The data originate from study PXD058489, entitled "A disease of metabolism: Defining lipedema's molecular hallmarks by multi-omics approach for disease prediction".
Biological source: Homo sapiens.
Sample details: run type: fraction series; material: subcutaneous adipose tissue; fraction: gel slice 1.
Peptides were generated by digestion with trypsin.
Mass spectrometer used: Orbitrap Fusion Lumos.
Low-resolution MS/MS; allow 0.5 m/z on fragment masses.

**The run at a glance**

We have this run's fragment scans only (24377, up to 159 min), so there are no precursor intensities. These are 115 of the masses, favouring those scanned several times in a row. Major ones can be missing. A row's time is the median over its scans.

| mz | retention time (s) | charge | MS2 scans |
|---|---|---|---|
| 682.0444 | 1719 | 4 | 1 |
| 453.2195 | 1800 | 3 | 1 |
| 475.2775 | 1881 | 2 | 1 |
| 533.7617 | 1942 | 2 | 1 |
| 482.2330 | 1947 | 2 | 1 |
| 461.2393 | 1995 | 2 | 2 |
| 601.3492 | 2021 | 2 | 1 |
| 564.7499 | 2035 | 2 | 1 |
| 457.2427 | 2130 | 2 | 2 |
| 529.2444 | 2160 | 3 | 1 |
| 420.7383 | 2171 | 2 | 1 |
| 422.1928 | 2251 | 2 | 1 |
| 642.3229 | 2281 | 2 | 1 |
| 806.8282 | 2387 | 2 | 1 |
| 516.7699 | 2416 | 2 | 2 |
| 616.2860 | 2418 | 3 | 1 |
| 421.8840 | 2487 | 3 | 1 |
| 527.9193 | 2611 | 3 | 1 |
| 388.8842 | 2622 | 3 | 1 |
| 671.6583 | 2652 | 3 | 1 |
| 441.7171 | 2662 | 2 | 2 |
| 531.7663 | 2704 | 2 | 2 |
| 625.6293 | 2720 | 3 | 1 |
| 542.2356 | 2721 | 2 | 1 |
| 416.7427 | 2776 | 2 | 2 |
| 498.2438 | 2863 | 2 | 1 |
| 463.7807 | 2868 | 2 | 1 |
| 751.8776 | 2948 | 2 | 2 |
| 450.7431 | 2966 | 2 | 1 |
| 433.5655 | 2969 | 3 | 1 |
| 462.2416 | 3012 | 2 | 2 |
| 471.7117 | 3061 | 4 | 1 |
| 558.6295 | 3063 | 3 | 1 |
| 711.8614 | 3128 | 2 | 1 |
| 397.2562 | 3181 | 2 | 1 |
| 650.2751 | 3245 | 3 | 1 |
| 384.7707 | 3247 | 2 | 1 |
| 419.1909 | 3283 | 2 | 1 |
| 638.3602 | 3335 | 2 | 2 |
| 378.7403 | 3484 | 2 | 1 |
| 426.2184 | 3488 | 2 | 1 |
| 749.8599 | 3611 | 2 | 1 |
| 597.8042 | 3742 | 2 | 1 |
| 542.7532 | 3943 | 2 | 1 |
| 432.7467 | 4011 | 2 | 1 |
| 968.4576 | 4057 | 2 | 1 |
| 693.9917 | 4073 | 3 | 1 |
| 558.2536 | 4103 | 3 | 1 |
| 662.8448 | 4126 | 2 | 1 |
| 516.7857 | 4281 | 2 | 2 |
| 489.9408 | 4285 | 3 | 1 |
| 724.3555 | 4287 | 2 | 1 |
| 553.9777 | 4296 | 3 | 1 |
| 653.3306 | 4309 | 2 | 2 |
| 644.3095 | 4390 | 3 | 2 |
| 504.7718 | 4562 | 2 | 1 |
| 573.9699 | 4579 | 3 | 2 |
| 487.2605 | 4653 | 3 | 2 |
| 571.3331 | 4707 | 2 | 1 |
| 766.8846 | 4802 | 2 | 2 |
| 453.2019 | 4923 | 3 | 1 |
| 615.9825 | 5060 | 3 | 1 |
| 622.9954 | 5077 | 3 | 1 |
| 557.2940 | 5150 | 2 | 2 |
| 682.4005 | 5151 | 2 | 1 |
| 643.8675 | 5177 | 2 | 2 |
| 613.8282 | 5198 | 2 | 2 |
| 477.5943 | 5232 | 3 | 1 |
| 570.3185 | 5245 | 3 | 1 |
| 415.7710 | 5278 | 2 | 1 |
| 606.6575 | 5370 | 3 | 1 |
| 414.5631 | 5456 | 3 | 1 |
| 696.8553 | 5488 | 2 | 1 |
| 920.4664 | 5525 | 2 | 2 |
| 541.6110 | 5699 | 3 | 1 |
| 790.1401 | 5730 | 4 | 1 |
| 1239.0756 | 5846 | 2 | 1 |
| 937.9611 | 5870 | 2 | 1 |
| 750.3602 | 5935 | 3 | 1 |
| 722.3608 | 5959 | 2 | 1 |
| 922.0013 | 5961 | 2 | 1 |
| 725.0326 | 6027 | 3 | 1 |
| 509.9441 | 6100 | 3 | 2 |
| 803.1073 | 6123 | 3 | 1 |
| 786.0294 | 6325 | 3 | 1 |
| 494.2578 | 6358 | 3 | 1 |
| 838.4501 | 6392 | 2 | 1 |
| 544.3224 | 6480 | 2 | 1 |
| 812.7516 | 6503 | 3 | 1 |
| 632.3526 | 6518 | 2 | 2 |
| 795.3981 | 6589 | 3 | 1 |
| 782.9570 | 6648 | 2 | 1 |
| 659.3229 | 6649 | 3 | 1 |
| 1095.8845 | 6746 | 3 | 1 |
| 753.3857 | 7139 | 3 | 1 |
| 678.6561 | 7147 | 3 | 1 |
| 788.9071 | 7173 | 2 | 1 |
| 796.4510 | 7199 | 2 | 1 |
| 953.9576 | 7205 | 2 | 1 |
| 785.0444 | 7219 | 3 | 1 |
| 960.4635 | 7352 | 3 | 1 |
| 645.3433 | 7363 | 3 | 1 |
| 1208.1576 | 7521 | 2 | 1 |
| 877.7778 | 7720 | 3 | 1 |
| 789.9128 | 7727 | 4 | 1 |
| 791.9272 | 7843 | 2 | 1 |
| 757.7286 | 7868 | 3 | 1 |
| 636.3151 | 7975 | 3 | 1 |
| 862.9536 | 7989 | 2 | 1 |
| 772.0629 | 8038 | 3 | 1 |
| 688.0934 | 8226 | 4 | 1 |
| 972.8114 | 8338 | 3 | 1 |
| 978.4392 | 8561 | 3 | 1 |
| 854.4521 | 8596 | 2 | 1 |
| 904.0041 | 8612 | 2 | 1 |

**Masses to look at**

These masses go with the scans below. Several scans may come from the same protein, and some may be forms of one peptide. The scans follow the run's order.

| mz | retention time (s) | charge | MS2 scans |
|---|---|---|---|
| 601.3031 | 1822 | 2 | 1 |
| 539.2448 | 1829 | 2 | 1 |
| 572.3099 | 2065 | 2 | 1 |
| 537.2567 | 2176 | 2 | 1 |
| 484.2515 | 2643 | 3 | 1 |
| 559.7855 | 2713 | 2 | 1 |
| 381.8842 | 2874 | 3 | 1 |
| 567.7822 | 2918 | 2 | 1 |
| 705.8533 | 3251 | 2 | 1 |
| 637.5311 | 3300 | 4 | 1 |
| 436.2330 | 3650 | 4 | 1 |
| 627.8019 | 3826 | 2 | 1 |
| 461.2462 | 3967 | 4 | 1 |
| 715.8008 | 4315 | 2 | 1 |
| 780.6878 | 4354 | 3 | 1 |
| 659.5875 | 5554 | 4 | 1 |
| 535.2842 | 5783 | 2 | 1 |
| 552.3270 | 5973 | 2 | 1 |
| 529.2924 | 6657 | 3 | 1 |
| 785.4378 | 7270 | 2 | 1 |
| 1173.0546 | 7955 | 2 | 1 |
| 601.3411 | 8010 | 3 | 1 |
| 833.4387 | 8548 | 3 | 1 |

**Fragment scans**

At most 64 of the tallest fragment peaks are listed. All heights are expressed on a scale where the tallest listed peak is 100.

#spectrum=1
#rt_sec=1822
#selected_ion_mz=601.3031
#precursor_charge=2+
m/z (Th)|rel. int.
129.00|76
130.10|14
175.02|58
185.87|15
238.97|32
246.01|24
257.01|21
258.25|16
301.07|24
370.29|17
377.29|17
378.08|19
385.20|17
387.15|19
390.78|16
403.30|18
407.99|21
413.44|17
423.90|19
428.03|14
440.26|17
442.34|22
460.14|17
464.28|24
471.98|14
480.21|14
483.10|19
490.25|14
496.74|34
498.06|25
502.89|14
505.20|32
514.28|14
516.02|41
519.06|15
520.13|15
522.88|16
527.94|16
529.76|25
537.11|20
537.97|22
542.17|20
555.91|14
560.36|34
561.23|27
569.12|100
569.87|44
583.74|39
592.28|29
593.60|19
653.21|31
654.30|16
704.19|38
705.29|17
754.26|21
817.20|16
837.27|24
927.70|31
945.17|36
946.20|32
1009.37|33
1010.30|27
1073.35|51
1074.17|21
Match: KGDM[+15.9949]THELVR
Estimated confidence: 99%
Ion assignments:
175.02: y1
387.15: y3
516.02: y4
653.21: y5
754.26: y6
1073.35: y9
537.11: y9^2
185.87: b2
301.07: b3
514.28: b9^2
257.01: y2-NH3
1009.37: b9-H2O
592.28: p-H2O^2
654.30: y5 iso1
1074.17: y9 iso1

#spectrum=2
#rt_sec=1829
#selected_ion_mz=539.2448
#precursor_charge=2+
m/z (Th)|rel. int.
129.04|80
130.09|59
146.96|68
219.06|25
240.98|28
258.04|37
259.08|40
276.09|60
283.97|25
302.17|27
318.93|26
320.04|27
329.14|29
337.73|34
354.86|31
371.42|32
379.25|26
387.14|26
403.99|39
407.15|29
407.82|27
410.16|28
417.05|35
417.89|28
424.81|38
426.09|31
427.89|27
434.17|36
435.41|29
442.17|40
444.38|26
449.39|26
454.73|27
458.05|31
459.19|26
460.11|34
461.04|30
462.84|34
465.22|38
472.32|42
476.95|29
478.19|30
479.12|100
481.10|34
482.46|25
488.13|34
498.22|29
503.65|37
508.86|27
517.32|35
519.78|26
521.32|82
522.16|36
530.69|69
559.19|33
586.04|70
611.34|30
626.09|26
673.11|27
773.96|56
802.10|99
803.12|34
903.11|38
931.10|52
Match: AGEEDGKDTR
Estimated confidence: 99%
Ion assignments:
276.09: y2
503.65: y9^2
129.04: b2
258.04: b3
387.14: b4
559.19: b6
240.98: b3-NH3

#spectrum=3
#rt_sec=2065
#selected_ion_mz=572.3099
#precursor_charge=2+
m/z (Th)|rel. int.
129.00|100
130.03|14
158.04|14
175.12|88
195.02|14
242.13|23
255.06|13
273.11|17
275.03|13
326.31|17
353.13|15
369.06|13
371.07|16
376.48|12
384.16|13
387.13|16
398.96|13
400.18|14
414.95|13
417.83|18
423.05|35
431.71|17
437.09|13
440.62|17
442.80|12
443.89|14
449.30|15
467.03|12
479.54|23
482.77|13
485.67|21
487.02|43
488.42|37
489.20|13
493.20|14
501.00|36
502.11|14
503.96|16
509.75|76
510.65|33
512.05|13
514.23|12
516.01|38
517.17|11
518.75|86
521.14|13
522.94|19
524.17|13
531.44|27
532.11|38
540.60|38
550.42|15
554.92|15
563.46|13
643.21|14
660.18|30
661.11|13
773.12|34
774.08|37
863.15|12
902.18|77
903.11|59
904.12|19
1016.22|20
Match: IKELQNAGDR
Estimated confidence: 90%
Ion assignments:
175.12: y1
532.11: y5
660.18: y6
773.12: y7
387.13: y7^2
902.18: y8
516.01: y9^2
242.13: b2
371.07: b3
158.04: y1-NH3
643.21: y6-NH3
353.13: b3-H2O
467.03: b4-NH3
563.46: p-H2O^2
661.11: y6 iso1

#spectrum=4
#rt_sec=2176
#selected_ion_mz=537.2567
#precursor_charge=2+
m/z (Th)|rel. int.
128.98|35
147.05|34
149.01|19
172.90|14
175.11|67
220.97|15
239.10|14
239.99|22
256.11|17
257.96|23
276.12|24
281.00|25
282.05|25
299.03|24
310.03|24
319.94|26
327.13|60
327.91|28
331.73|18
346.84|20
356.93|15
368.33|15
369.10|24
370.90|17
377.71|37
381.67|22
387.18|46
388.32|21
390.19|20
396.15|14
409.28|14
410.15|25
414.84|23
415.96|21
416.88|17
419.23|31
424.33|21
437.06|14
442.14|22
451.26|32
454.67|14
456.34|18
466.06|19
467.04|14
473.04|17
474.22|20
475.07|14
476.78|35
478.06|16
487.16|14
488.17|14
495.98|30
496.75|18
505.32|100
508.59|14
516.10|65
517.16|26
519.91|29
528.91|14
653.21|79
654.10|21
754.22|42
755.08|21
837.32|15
Relative to scan 1, this peptide measures about 128.09 Da lighter. The peaks in common include scan 1's y1, y3, y4, y5 and y6. Shifted by that mass: that scan's b3 to 172.90 (b2 here).
Match: GDM[+15.9949]THELVR
Estimated confidence: 99%
Ion assignments:
175.11: y1
387.18: y3
516.10: y4
653.21: y5
327.13: y5^2
754.22: y6
377.71: y6^2
451.26: y7^2
172.90: b2
319.94: b3
256.11: y2-H2O
517.16: y4 iso1
654.10: y5 iso1
755.08: y6 iso1

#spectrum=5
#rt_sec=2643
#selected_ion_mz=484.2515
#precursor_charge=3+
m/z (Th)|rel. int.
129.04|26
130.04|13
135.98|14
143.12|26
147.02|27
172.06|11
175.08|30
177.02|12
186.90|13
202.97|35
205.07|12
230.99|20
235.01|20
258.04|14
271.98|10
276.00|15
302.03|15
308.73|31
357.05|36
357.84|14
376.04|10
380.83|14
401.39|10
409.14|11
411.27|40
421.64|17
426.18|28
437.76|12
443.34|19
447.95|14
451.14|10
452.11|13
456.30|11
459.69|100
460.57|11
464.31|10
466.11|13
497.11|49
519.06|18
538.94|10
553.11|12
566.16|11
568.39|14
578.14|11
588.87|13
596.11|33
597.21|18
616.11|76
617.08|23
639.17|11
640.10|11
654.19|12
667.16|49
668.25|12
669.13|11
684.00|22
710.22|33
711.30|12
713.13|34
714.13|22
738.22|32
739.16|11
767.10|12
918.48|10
Match: RGPDAVAAPPGGTER
Estimated confidence: 99%
Ion assignments:
175.08: y1
202.97: y3^2
519.06: y5
616.11: y6
308.73: y6^2
713.13: y7
357.05: y7^2
497.11: b5
596.11: b6
667.16: b7
738.22: b8
578.14: b6-H2O
129.04: a1
617.08: y6 iso1
668.25: b7 iso1
739.16: b8 iso1

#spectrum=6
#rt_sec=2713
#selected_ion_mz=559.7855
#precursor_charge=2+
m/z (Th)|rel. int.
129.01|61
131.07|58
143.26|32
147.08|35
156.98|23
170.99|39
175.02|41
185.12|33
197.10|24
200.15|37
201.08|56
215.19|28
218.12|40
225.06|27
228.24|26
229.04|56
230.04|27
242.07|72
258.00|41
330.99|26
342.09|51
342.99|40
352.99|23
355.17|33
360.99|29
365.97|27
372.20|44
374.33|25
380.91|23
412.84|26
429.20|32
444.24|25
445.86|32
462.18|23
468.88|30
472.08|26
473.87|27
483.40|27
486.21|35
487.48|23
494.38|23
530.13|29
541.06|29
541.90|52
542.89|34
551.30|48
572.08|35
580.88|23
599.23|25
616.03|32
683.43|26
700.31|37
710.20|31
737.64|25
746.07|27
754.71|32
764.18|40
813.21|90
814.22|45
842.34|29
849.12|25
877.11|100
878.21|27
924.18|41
Match: IQLQQM[+15.9949]GER
Estimated confidence: 99%
Ion assignments:
175.02: y1
360.99: y3
764.18: y6
877.11: y7
242.07: b2
355.17: b3
156.98: y1-H2O
225.06: b2-NH3
878.21: y7 iso1

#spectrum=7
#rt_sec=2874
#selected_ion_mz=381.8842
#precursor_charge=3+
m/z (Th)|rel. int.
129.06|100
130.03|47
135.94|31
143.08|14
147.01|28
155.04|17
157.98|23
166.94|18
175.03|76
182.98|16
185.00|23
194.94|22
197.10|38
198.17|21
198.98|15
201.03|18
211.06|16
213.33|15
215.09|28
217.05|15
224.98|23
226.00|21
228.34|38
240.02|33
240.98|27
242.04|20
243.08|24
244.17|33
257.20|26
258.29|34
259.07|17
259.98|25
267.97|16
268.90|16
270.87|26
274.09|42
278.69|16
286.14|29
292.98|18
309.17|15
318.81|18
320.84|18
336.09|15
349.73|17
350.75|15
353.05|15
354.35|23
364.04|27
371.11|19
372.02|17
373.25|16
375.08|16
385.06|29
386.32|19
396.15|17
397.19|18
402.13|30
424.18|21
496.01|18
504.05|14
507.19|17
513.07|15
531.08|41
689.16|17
Match: LKELEEQVR
Estimated confidence: 85%
Alternatives: KKGAEEEKPK, probability 10%
The evidence is split between these peptides.
Ion assignments (best match):
175.03: y1
274.09: y2
402.13: y3
531.08: y4
371.11: b3

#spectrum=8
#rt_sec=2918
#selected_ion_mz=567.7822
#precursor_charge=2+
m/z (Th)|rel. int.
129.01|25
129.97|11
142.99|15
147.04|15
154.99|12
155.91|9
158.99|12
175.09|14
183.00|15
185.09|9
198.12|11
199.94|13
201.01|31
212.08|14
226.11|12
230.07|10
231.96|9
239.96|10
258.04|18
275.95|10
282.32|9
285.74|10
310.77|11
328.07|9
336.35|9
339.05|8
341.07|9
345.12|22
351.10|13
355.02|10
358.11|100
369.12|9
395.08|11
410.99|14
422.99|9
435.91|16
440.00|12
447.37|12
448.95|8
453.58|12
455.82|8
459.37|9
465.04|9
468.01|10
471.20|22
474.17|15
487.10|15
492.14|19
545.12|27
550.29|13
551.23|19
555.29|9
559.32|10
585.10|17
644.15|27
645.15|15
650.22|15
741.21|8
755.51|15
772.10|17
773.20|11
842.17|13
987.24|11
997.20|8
Match: M[+15.9949]SQQVAELGR
Estimated confidence: 99%
Ion assignments:
175.09: y1
231.96: y2
345.12: y3
474.17: y4
545.12: y5
987.24: y9
328.07: y3-NH3
644.15: y6 or b6-NH3

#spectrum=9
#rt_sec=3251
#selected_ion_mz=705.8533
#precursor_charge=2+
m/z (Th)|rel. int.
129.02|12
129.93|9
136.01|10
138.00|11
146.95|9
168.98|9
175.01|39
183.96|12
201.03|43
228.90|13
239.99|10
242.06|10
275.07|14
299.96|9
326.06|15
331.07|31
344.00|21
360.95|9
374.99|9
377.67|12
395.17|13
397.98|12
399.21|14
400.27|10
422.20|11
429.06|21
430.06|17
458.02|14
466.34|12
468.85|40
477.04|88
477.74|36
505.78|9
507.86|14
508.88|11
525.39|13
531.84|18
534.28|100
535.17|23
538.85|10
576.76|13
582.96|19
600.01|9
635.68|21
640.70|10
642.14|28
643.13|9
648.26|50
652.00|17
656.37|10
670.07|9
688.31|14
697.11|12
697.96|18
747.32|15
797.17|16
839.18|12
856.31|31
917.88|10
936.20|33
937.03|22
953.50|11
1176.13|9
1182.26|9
Match: DIDNPPAEVERR
Estimated confidence: 99%
Ion assignments:
175.01: y1
331.07: y2
688.31: y5
856.31: y7
953.50: y8
477.04: y8^2
534.28: y9^2
648.26: y11^2
228.90: b2
344.00: b3
458.02: b4
326.06: b3-H2O
201.03: a2

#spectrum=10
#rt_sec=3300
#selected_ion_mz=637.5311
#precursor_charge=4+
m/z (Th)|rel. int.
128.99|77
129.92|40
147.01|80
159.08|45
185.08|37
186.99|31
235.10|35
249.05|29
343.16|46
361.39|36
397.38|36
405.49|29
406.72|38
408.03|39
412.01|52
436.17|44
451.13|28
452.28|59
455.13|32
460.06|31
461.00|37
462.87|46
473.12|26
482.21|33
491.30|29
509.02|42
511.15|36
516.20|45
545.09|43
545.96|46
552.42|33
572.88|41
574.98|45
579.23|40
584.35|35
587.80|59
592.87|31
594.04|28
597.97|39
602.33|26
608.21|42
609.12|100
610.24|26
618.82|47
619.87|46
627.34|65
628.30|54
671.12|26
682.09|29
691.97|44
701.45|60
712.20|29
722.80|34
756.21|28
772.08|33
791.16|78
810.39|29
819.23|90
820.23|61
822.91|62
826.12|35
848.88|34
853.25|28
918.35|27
Match: RQENPGHPGGAGGGEQDFM[+15.9949]SDLM[+15.9949]K
Estimated confidence: 90%
Ion assignments:
147.01: y1
609.12: y5
756.21: y6
712.20: y21^3
682.09: b6
819.23: b7
608.21: b13^2
701.45: b15^2
822.91: b17^2
128.99: a1 or y1-H2O
610.24: y5 iso1
820.23: b7 iso1

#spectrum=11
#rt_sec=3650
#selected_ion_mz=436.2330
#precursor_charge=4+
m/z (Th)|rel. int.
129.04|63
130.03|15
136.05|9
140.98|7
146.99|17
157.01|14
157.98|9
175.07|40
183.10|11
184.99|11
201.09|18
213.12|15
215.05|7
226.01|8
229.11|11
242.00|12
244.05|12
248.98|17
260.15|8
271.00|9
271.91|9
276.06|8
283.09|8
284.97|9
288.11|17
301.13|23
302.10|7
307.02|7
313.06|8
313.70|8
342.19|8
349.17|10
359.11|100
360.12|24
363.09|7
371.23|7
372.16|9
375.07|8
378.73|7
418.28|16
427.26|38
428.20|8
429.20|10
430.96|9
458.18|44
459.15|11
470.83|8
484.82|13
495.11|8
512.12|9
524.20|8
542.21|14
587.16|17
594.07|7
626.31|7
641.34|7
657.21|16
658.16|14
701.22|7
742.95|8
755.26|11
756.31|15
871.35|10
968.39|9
Match: VEGEMKVPDVDIKGPK picked at isotope +1
Estimated confidence: 90%
Ion assignments:
146.99: y1
244.05: y2
301.13: y3
429.20: y4
215.05: y4^2
542.21: y5
756.31: y7
378.73: y7^2
871.35: y8
968.39: y9
484.82: y9^2
229.11: b2
129.04: y1-H2O
226.01: y2-H2O
283.09: y3-H2O
524.20: y5-H2O
755.26: b7-H2O
201.09: a2

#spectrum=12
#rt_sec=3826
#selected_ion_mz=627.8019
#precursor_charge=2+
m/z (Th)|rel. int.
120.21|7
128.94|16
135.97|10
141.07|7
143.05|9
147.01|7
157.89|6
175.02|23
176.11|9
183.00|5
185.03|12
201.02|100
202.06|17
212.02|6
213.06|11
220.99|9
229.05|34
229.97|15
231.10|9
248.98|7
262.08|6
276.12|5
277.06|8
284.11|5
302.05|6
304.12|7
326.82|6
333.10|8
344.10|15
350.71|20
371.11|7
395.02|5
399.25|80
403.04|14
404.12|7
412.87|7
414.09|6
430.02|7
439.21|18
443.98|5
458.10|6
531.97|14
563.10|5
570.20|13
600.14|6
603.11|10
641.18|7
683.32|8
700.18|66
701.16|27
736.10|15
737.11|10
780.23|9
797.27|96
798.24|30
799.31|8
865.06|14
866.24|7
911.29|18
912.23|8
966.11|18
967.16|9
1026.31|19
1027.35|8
Relative to scan 9, this peptide measures about 156.10 Da lighter. Shared peaks include that scan's b2, b3, b4 and y1. Moved by the same mass, divided by the ion's charge: that scan's y5 to 531.97 (y4 here), y7 to 700.18 (y6 here), y8 to 797.27 (y7 here), y8^2 to 399.25 (y7^2 here), y11^2 to 570.20 (y10^2 here).
Match: DIDNPPAEVER
Estimated confidence: 99%
Ion assignments:
175.02: y1
304.12: y2
403.04: y3
531.97: y4
603.11: y5
302.05: y5^2
700.18: y6
350.71: y6^2
797.27: y7
399.25: y7^2
911.29: y8
1026.31: y9
570.20: y10^2
229.05: b2
344.10: b3
458.10: b4
157.89: y1-NH3
780.23: y7-NH3
201.02: a2
430.02: a4
701.16: y6 iso1
798.24: y7 iso1
912.23: y8 iso1
1027.35: y9 iso1

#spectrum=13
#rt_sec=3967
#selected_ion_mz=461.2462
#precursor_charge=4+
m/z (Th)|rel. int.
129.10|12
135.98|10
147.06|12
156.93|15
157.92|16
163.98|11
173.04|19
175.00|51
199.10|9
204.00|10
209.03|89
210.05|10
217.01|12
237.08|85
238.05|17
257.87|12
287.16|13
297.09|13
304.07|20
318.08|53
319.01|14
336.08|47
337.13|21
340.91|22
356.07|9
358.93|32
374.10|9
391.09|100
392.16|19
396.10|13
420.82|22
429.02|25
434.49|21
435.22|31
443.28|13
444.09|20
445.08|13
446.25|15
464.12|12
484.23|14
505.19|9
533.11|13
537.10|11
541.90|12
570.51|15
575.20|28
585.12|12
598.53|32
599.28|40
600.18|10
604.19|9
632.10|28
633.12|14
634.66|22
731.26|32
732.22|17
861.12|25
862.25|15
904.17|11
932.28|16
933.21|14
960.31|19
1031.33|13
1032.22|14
Match: HVVPAQVHVN[+0.9840]GGALASER
Estimated confidence: 80%
Ion assignments:
175.00: y1
304.07: y2
391.09: y3
575.20: y5
237.08: b2
336.08: b3
217.01: b4^2
731.26: b7
435.22: b8^2
484.23: b9^2
541.90: b10^2
570.51: b11^2
599.28: b12^2
374.10: y3-NH3
444.09: y4-H2O
318.08: b3-H2O
209.03: a2
392.16: y3 iso1
732.22: b7 iso1

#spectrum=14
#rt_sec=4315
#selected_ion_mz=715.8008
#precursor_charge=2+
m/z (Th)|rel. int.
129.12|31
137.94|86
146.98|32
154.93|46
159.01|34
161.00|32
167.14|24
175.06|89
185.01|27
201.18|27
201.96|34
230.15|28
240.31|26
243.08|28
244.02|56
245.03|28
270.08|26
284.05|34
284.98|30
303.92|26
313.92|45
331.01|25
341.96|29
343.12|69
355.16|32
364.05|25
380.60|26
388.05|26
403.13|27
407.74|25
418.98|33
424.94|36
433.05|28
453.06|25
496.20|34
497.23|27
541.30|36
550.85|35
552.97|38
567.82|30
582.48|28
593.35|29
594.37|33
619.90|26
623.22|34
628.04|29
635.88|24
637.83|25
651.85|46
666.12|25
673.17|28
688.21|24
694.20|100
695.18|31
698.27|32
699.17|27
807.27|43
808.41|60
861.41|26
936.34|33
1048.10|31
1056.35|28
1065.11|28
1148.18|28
Match: AM[+15.9949]M[+15.9949]EEIAGFEDR
Estimated confidence: 99%
Ion assignments:
175.06: y1
418.98: y3
623.22: y5
694.20: y6
807.27: y7
936.34: y8
695.18: y6 iso1

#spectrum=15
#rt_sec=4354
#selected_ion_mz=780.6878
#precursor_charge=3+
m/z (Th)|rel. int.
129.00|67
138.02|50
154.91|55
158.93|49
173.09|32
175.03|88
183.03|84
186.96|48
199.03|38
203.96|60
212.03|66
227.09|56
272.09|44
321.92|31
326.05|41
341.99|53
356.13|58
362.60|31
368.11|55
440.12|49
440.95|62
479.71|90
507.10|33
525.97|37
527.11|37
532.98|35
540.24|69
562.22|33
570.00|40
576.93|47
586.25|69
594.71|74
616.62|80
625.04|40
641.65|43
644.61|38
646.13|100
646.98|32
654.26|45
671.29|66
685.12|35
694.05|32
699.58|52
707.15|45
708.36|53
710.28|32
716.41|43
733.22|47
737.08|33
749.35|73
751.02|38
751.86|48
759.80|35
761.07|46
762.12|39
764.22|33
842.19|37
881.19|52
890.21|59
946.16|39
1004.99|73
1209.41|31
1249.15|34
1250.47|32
Match: DAKPNPEEPIDEDEDIQTER
Estimated confidence: 99%
Ion assignments:
175.03: y1
532.98: y4
646.13: y5
761.07: y6
890.21: y7
625.04: y10^2
186.96: b2
881.19: b8
158.93: a2
646.98: y5 iso1

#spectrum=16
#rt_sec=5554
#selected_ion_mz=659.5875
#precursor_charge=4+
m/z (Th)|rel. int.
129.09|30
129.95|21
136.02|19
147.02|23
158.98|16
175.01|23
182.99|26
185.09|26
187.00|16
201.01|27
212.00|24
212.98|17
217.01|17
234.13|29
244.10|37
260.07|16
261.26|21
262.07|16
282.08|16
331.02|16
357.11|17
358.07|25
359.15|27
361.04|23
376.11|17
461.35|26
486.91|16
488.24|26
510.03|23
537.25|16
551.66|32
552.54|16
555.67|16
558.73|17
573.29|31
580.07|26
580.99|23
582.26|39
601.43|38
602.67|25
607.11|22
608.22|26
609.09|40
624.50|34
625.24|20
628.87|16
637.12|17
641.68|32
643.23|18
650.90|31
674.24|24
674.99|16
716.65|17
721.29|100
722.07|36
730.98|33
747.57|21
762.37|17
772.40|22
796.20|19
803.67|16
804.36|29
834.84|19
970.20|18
Match: M[+15.9949]NNKPLFLHHVIM[+15.9949]HGIPNFESK
Estimated confidence: 99%
Ion assignments:
147.02: y1
624.50: y5
721.29: y6
641.68: y16^3
376.11: b3
730.98: b12^2
804.36: b13^2
129.09: y1-H2O
244.10: b2-H2O
359.15: b3-NH3
234.13: y2 or a2
358.07: b6^2 or b3-H2O
601.43: b5 or b15^3

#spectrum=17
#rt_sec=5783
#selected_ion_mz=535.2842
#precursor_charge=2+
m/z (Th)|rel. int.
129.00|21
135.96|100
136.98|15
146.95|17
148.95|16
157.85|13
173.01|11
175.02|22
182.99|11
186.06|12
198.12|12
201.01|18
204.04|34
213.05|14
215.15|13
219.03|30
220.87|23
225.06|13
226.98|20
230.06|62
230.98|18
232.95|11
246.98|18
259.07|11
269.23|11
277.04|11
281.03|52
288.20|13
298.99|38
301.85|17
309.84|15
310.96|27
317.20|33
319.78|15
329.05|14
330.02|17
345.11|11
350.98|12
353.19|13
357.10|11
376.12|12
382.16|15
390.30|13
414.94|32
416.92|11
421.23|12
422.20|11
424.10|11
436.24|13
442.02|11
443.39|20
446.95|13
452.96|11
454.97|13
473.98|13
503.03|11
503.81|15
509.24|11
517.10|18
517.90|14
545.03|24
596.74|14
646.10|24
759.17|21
Match: YM[+15.9949]ITDIIGK
Estimated confidence: 99%
Ion assignments:
146.95: y1
204.04: y2
317.20: y3
545.03: y5
646.10: y6
759.17: y7
310.96: b2
424.10: b3
129.00: y1-H2O
186.06: y2-H2O
298.99: y3-H2O

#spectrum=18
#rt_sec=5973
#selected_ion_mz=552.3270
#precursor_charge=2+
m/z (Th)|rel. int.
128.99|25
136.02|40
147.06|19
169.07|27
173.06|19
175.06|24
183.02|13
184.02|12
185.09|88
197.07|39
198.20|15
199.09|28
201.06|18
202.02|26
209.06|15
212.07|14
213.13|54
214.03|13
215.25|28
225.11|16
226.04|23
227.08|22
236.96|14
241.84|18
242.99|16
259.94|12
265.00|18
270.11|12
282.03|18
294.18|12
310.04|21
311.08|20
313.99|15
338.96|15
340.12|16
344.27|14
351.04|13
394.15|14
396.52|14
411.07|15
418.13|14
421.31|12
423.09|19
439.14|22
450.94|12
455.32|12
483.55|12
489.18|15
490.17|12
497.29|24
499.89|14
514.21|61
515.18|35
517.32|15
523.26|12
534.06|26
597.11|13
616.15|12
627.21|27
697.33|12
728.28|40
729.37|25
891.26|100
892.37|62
Match: LVYTLPLER
Estimated confidence: 98%
Ion assignments:
175.06: y1
514.21: y4
627.21: y5
728.28: y6
891.26: y7
213.13: b2
185.09: a2
136.02: Imm-Y
892.37: y7 iso1

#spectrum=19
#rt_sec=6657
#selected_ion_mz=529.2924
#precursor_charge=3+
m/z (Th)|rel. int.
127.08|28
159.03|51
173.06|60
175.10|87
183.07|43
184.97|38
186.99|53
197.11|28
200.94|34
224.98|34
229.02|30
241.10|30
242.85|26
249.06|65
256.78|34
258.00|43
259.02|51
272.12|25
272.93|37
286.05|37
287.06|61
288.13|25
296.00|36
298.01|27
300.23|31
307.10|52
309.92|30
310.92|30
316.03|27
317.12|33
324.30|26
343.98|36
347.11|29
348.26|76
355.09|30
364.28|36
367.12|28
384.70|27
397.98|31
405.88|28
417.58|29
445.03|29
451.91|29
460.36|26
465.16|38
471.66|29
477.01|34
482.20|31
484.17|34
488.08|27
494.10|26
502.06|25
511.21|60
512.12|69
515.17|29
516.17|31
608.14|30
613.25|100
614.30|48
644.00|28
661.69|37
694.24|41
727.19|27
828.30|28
Match: M[+15.9949]TVPISITNPDLLR
Estimated confidence: 99%
Ion assignments:
175.10: y1
516.17: y4
613.25: y5
727.19: y6
828.30: y7
471.66: y8^2
515.17: y9^2
249.06: b2
348.26: b3
445.03: b4
405.88: y7-H2O^2
614.30: y5 iso1

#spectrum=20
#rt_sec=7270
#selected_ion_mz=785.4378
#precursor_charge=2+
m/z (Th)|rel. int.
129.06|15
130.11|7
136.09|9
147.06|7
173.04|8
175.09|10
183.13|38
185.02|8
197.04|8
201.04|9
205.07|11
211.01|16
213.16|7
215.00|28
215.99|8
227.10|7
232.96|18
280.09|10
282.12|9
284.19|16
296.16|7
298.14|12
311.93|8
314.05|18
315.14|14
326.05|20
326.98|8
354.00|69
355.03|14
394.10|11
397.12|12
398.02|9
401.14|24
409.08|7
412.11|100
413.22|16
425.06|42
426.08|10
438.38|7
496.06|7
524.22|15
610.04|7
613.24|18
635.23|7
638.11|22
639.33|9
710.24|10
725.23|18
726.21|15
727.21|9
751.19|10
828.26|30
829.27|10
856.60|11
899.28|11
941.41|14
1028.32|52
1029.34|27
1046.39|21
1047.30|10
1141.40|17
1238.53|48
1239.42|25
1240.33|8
Against scan 19, this peptide measures about 15.99 Da lighter. Recurring here: that scan's y1, y5, y6 and y7. Moved by the same mass: that scan's b2 to 232.96.
Match: MTVPISITNPDLLR
Estimated confidence: 99%
Ion assignments:
175.09: y1
401.14: y3
613.24: y5
727.21: y6
828.26: y7
941.41: y8
1028.32: y9
1238.53: y11
232.96: b2
710.24: y6-NH3
215.00: b2-H2O
314.05: b3-H2O
524.22: b5-H2O
205.07: a2
1141.40: y10 or a11
829.27: y7 iso1
1029.34: y9 iso1
1239.42: y11 iso1

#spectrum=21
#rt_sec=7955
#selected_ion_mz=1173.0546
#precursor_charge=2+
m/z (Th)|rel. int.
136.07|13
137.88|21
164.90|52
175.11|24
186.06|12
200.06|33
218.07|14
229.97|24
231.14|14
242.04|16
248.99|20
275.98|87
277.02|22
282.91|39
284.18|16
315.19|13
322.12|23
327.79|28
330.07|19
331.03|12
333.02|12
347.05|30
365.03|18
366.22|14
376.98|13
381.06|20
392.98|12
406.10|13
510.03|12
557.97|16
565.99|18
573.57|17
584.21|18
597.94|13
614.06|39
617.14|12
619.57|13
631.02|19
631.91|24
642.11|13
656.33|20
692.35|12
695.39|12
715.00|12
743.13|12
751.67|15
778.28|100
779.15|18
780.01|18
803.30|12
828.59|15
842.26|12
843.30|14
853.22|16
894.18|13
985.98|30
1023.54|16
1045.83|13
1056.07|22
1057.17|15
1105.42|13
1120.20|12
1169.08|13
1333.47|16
Match: FQAQTLGTTYIYDFPEM[+15.9949]FR picked at isotope +1
Estimated confidence: 98%
Ion assignments:
175.11: y1
322.12: y2
695.39: y5
842.26: y6
1120.20: y8
828.59: y13^2
275.98: b2
347.05: b3
330.07: b3-NH3
136.07: Imm-Y

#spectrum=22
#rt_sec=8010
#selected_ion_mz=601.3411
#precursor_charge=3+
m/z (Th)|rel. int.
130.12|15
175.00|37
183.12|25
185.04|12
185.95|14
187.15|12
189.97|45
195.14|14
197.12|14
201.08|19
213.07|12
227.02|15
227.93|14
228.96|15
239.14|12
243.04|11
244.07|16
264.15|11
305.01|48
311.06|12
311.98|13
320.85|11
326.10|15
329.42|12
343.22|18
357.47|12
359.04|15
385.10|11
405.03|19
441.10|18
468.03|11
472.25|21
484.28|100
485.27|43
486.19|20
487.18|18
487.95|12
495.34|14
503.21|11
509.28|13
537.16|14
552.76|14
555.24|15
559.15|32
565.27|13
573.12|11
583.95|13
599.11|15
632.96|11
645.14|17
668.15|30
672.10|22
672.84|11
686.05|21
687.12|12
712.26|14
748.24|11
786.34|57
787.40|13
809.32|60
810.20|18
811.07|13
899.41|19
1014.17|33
Match: ETVENLPPLPLDPVLR
Estimated confidence: 99%
Ion assignments:
175.00: y1
484.28: y4
599.11: y5
712.26: y6
809.32: y7
559.15: y10^2
786.34: y14^2
573.12: b5
686.05: b6
213.07: b2-H2O
311.98: b3-H2O
668.15: b6-H2O
441.10: b4-H2O or b8^2
485.27: y4 iso1
687.12: b6 iso1
810.20: y7 iso1

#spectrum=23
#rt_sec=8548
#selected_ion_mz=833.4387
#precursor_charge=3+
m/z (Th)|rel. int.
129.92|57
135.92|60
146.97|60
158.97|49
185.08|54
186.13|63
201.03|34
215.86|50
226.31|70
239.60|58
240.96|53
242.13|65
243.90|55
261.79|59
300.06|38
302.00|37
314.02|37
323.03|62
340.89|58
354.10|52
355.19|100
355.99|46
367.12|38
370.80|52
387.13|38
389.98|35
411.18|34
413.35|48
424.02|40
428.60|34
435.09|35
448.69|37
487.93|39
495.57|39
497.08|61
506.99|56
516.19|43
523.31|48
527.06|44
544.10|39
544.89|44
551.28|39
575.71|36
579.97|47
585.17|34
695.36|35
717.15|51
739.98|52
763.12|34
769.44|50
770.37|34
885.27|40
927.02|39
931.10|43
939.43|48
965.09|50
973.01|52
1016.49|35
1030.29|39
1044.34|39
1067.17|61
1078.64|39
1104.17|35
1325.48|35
Match: QLLLSADSGAEAALQAELAEIQEK
Estimated confidence: 90%
Ion assignments:
146.97: y1
717.15: y6
1030.29: y9
1016.49: y20^2
242.13: b2
355.19: b3
885.27: b9
927.02: b19^2

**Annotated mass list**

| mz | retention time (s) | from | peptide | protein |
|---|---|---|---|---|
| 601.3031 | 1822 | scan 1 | KGDM[+15.9949]THELVR | TNS1 |
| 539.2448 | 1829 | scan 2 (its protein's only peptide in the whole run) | AGEEDGKDTR | ERICH1 (rests on one peptide) |
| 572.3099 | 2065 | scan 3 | IKELQNAGDR | PLEC |
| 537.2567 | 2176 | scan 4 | GDM[+15.9949]THELVR | TNS1 |
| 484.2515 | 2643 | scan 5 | RGPDAVAAPPGGTER | ADRA2A |
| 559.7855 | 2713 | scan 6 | IQLQQM[+15.9949]GER | SYNE1 |
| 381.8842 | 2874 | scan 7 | LKELEEQVR | - |
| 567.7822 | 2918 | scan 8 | M[+15.9949]SQQVAELGR | SYNE1 |
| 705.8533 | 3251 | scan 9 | DIDNPPAEVERR | PLIN1 |
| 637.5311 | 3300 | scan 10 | RQENPGHPGGAGGGEQDFM[+15.9949]SDLM[+15.9949]K | APBB1IP |
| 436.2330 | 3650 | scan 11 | VEGEMKVPDVDIKGPK picked at isotope +1 | AHNAK |
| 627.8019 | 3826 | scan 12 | DIDNPPAEVER | PLIN1 |
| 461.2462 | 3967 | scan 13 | HVVPAQVHVN[+0.9840]GGALASER (uncertain) | TNS1, if the peptide is right |
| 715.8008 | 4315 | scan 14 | AM[+15.9949]M[+15.9949]EEIAGFEDR | SYNE1 |
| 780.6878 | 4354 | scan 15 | DAKPNPEEPIDEDEDIQTER | ABCA6 |
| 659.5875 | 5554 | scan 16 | M[+15.9949]NNKPLFLHHVIM[+15.9949]HGIPNFESK | TNS1 |
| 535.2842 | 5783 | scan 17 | YM[+15.9949]ITDIIGK | ACACB |
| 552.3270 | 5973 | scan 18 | LVYTLPLER | ABCA6 |
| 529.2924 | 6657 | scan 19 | M[+15.9949]TVPISITNPDLLR | ACACB |
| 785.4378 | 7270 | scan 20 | MTVPISITNPDLLR | ACACB |
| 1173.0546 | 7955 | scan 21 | FQAQTLGTTYIYDFPEM[+15.9949]FR picked at isotope +1 | ACACB |
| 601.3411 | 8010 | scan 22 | ETVENLPPLPLDPVLR | SLC38A10 |
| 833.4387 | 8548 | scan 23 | QLLLSADSGAEAALQAELAEIQEK | SYNE1 |

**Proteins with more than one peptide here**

- Scans 1, 4 and 16: 3 peptides of Tensin-1 (TNS1, Q9HBL0). These scans cover residues 304-325 and 1620-1629 of its 1839 residues. Scan 13 may belong here too.
- Scans 6, 8, 14 and 23: 4 peptides of Nesprin-1 (SYNE1, Q8NF91). These scans cover residues 3968-3979, 5602-5611, 7630-7653 and 7834-7842 of its 8797 residues.
- Scans 9 and 12: 2 peptides of Perilipin-1 (PLIN1, O60240). These scans cover residues 418-429 of its 522 residues.
- Scans 15 and 18: 2 peptides of ATP-binding cassette sub-family A member 6 (ABCA6, Q8N139). These scans cover residues 744-752 and 1240-1259 of its 1617 residues.
- Scans 17, 19, 20 and 21: 3 peptides of Acetyl-CoA carboxylase 2 (ACACB, O00763). These scans cover residues 1335-1348, 1707-1725 and 1891-1899 of its 2458 residues.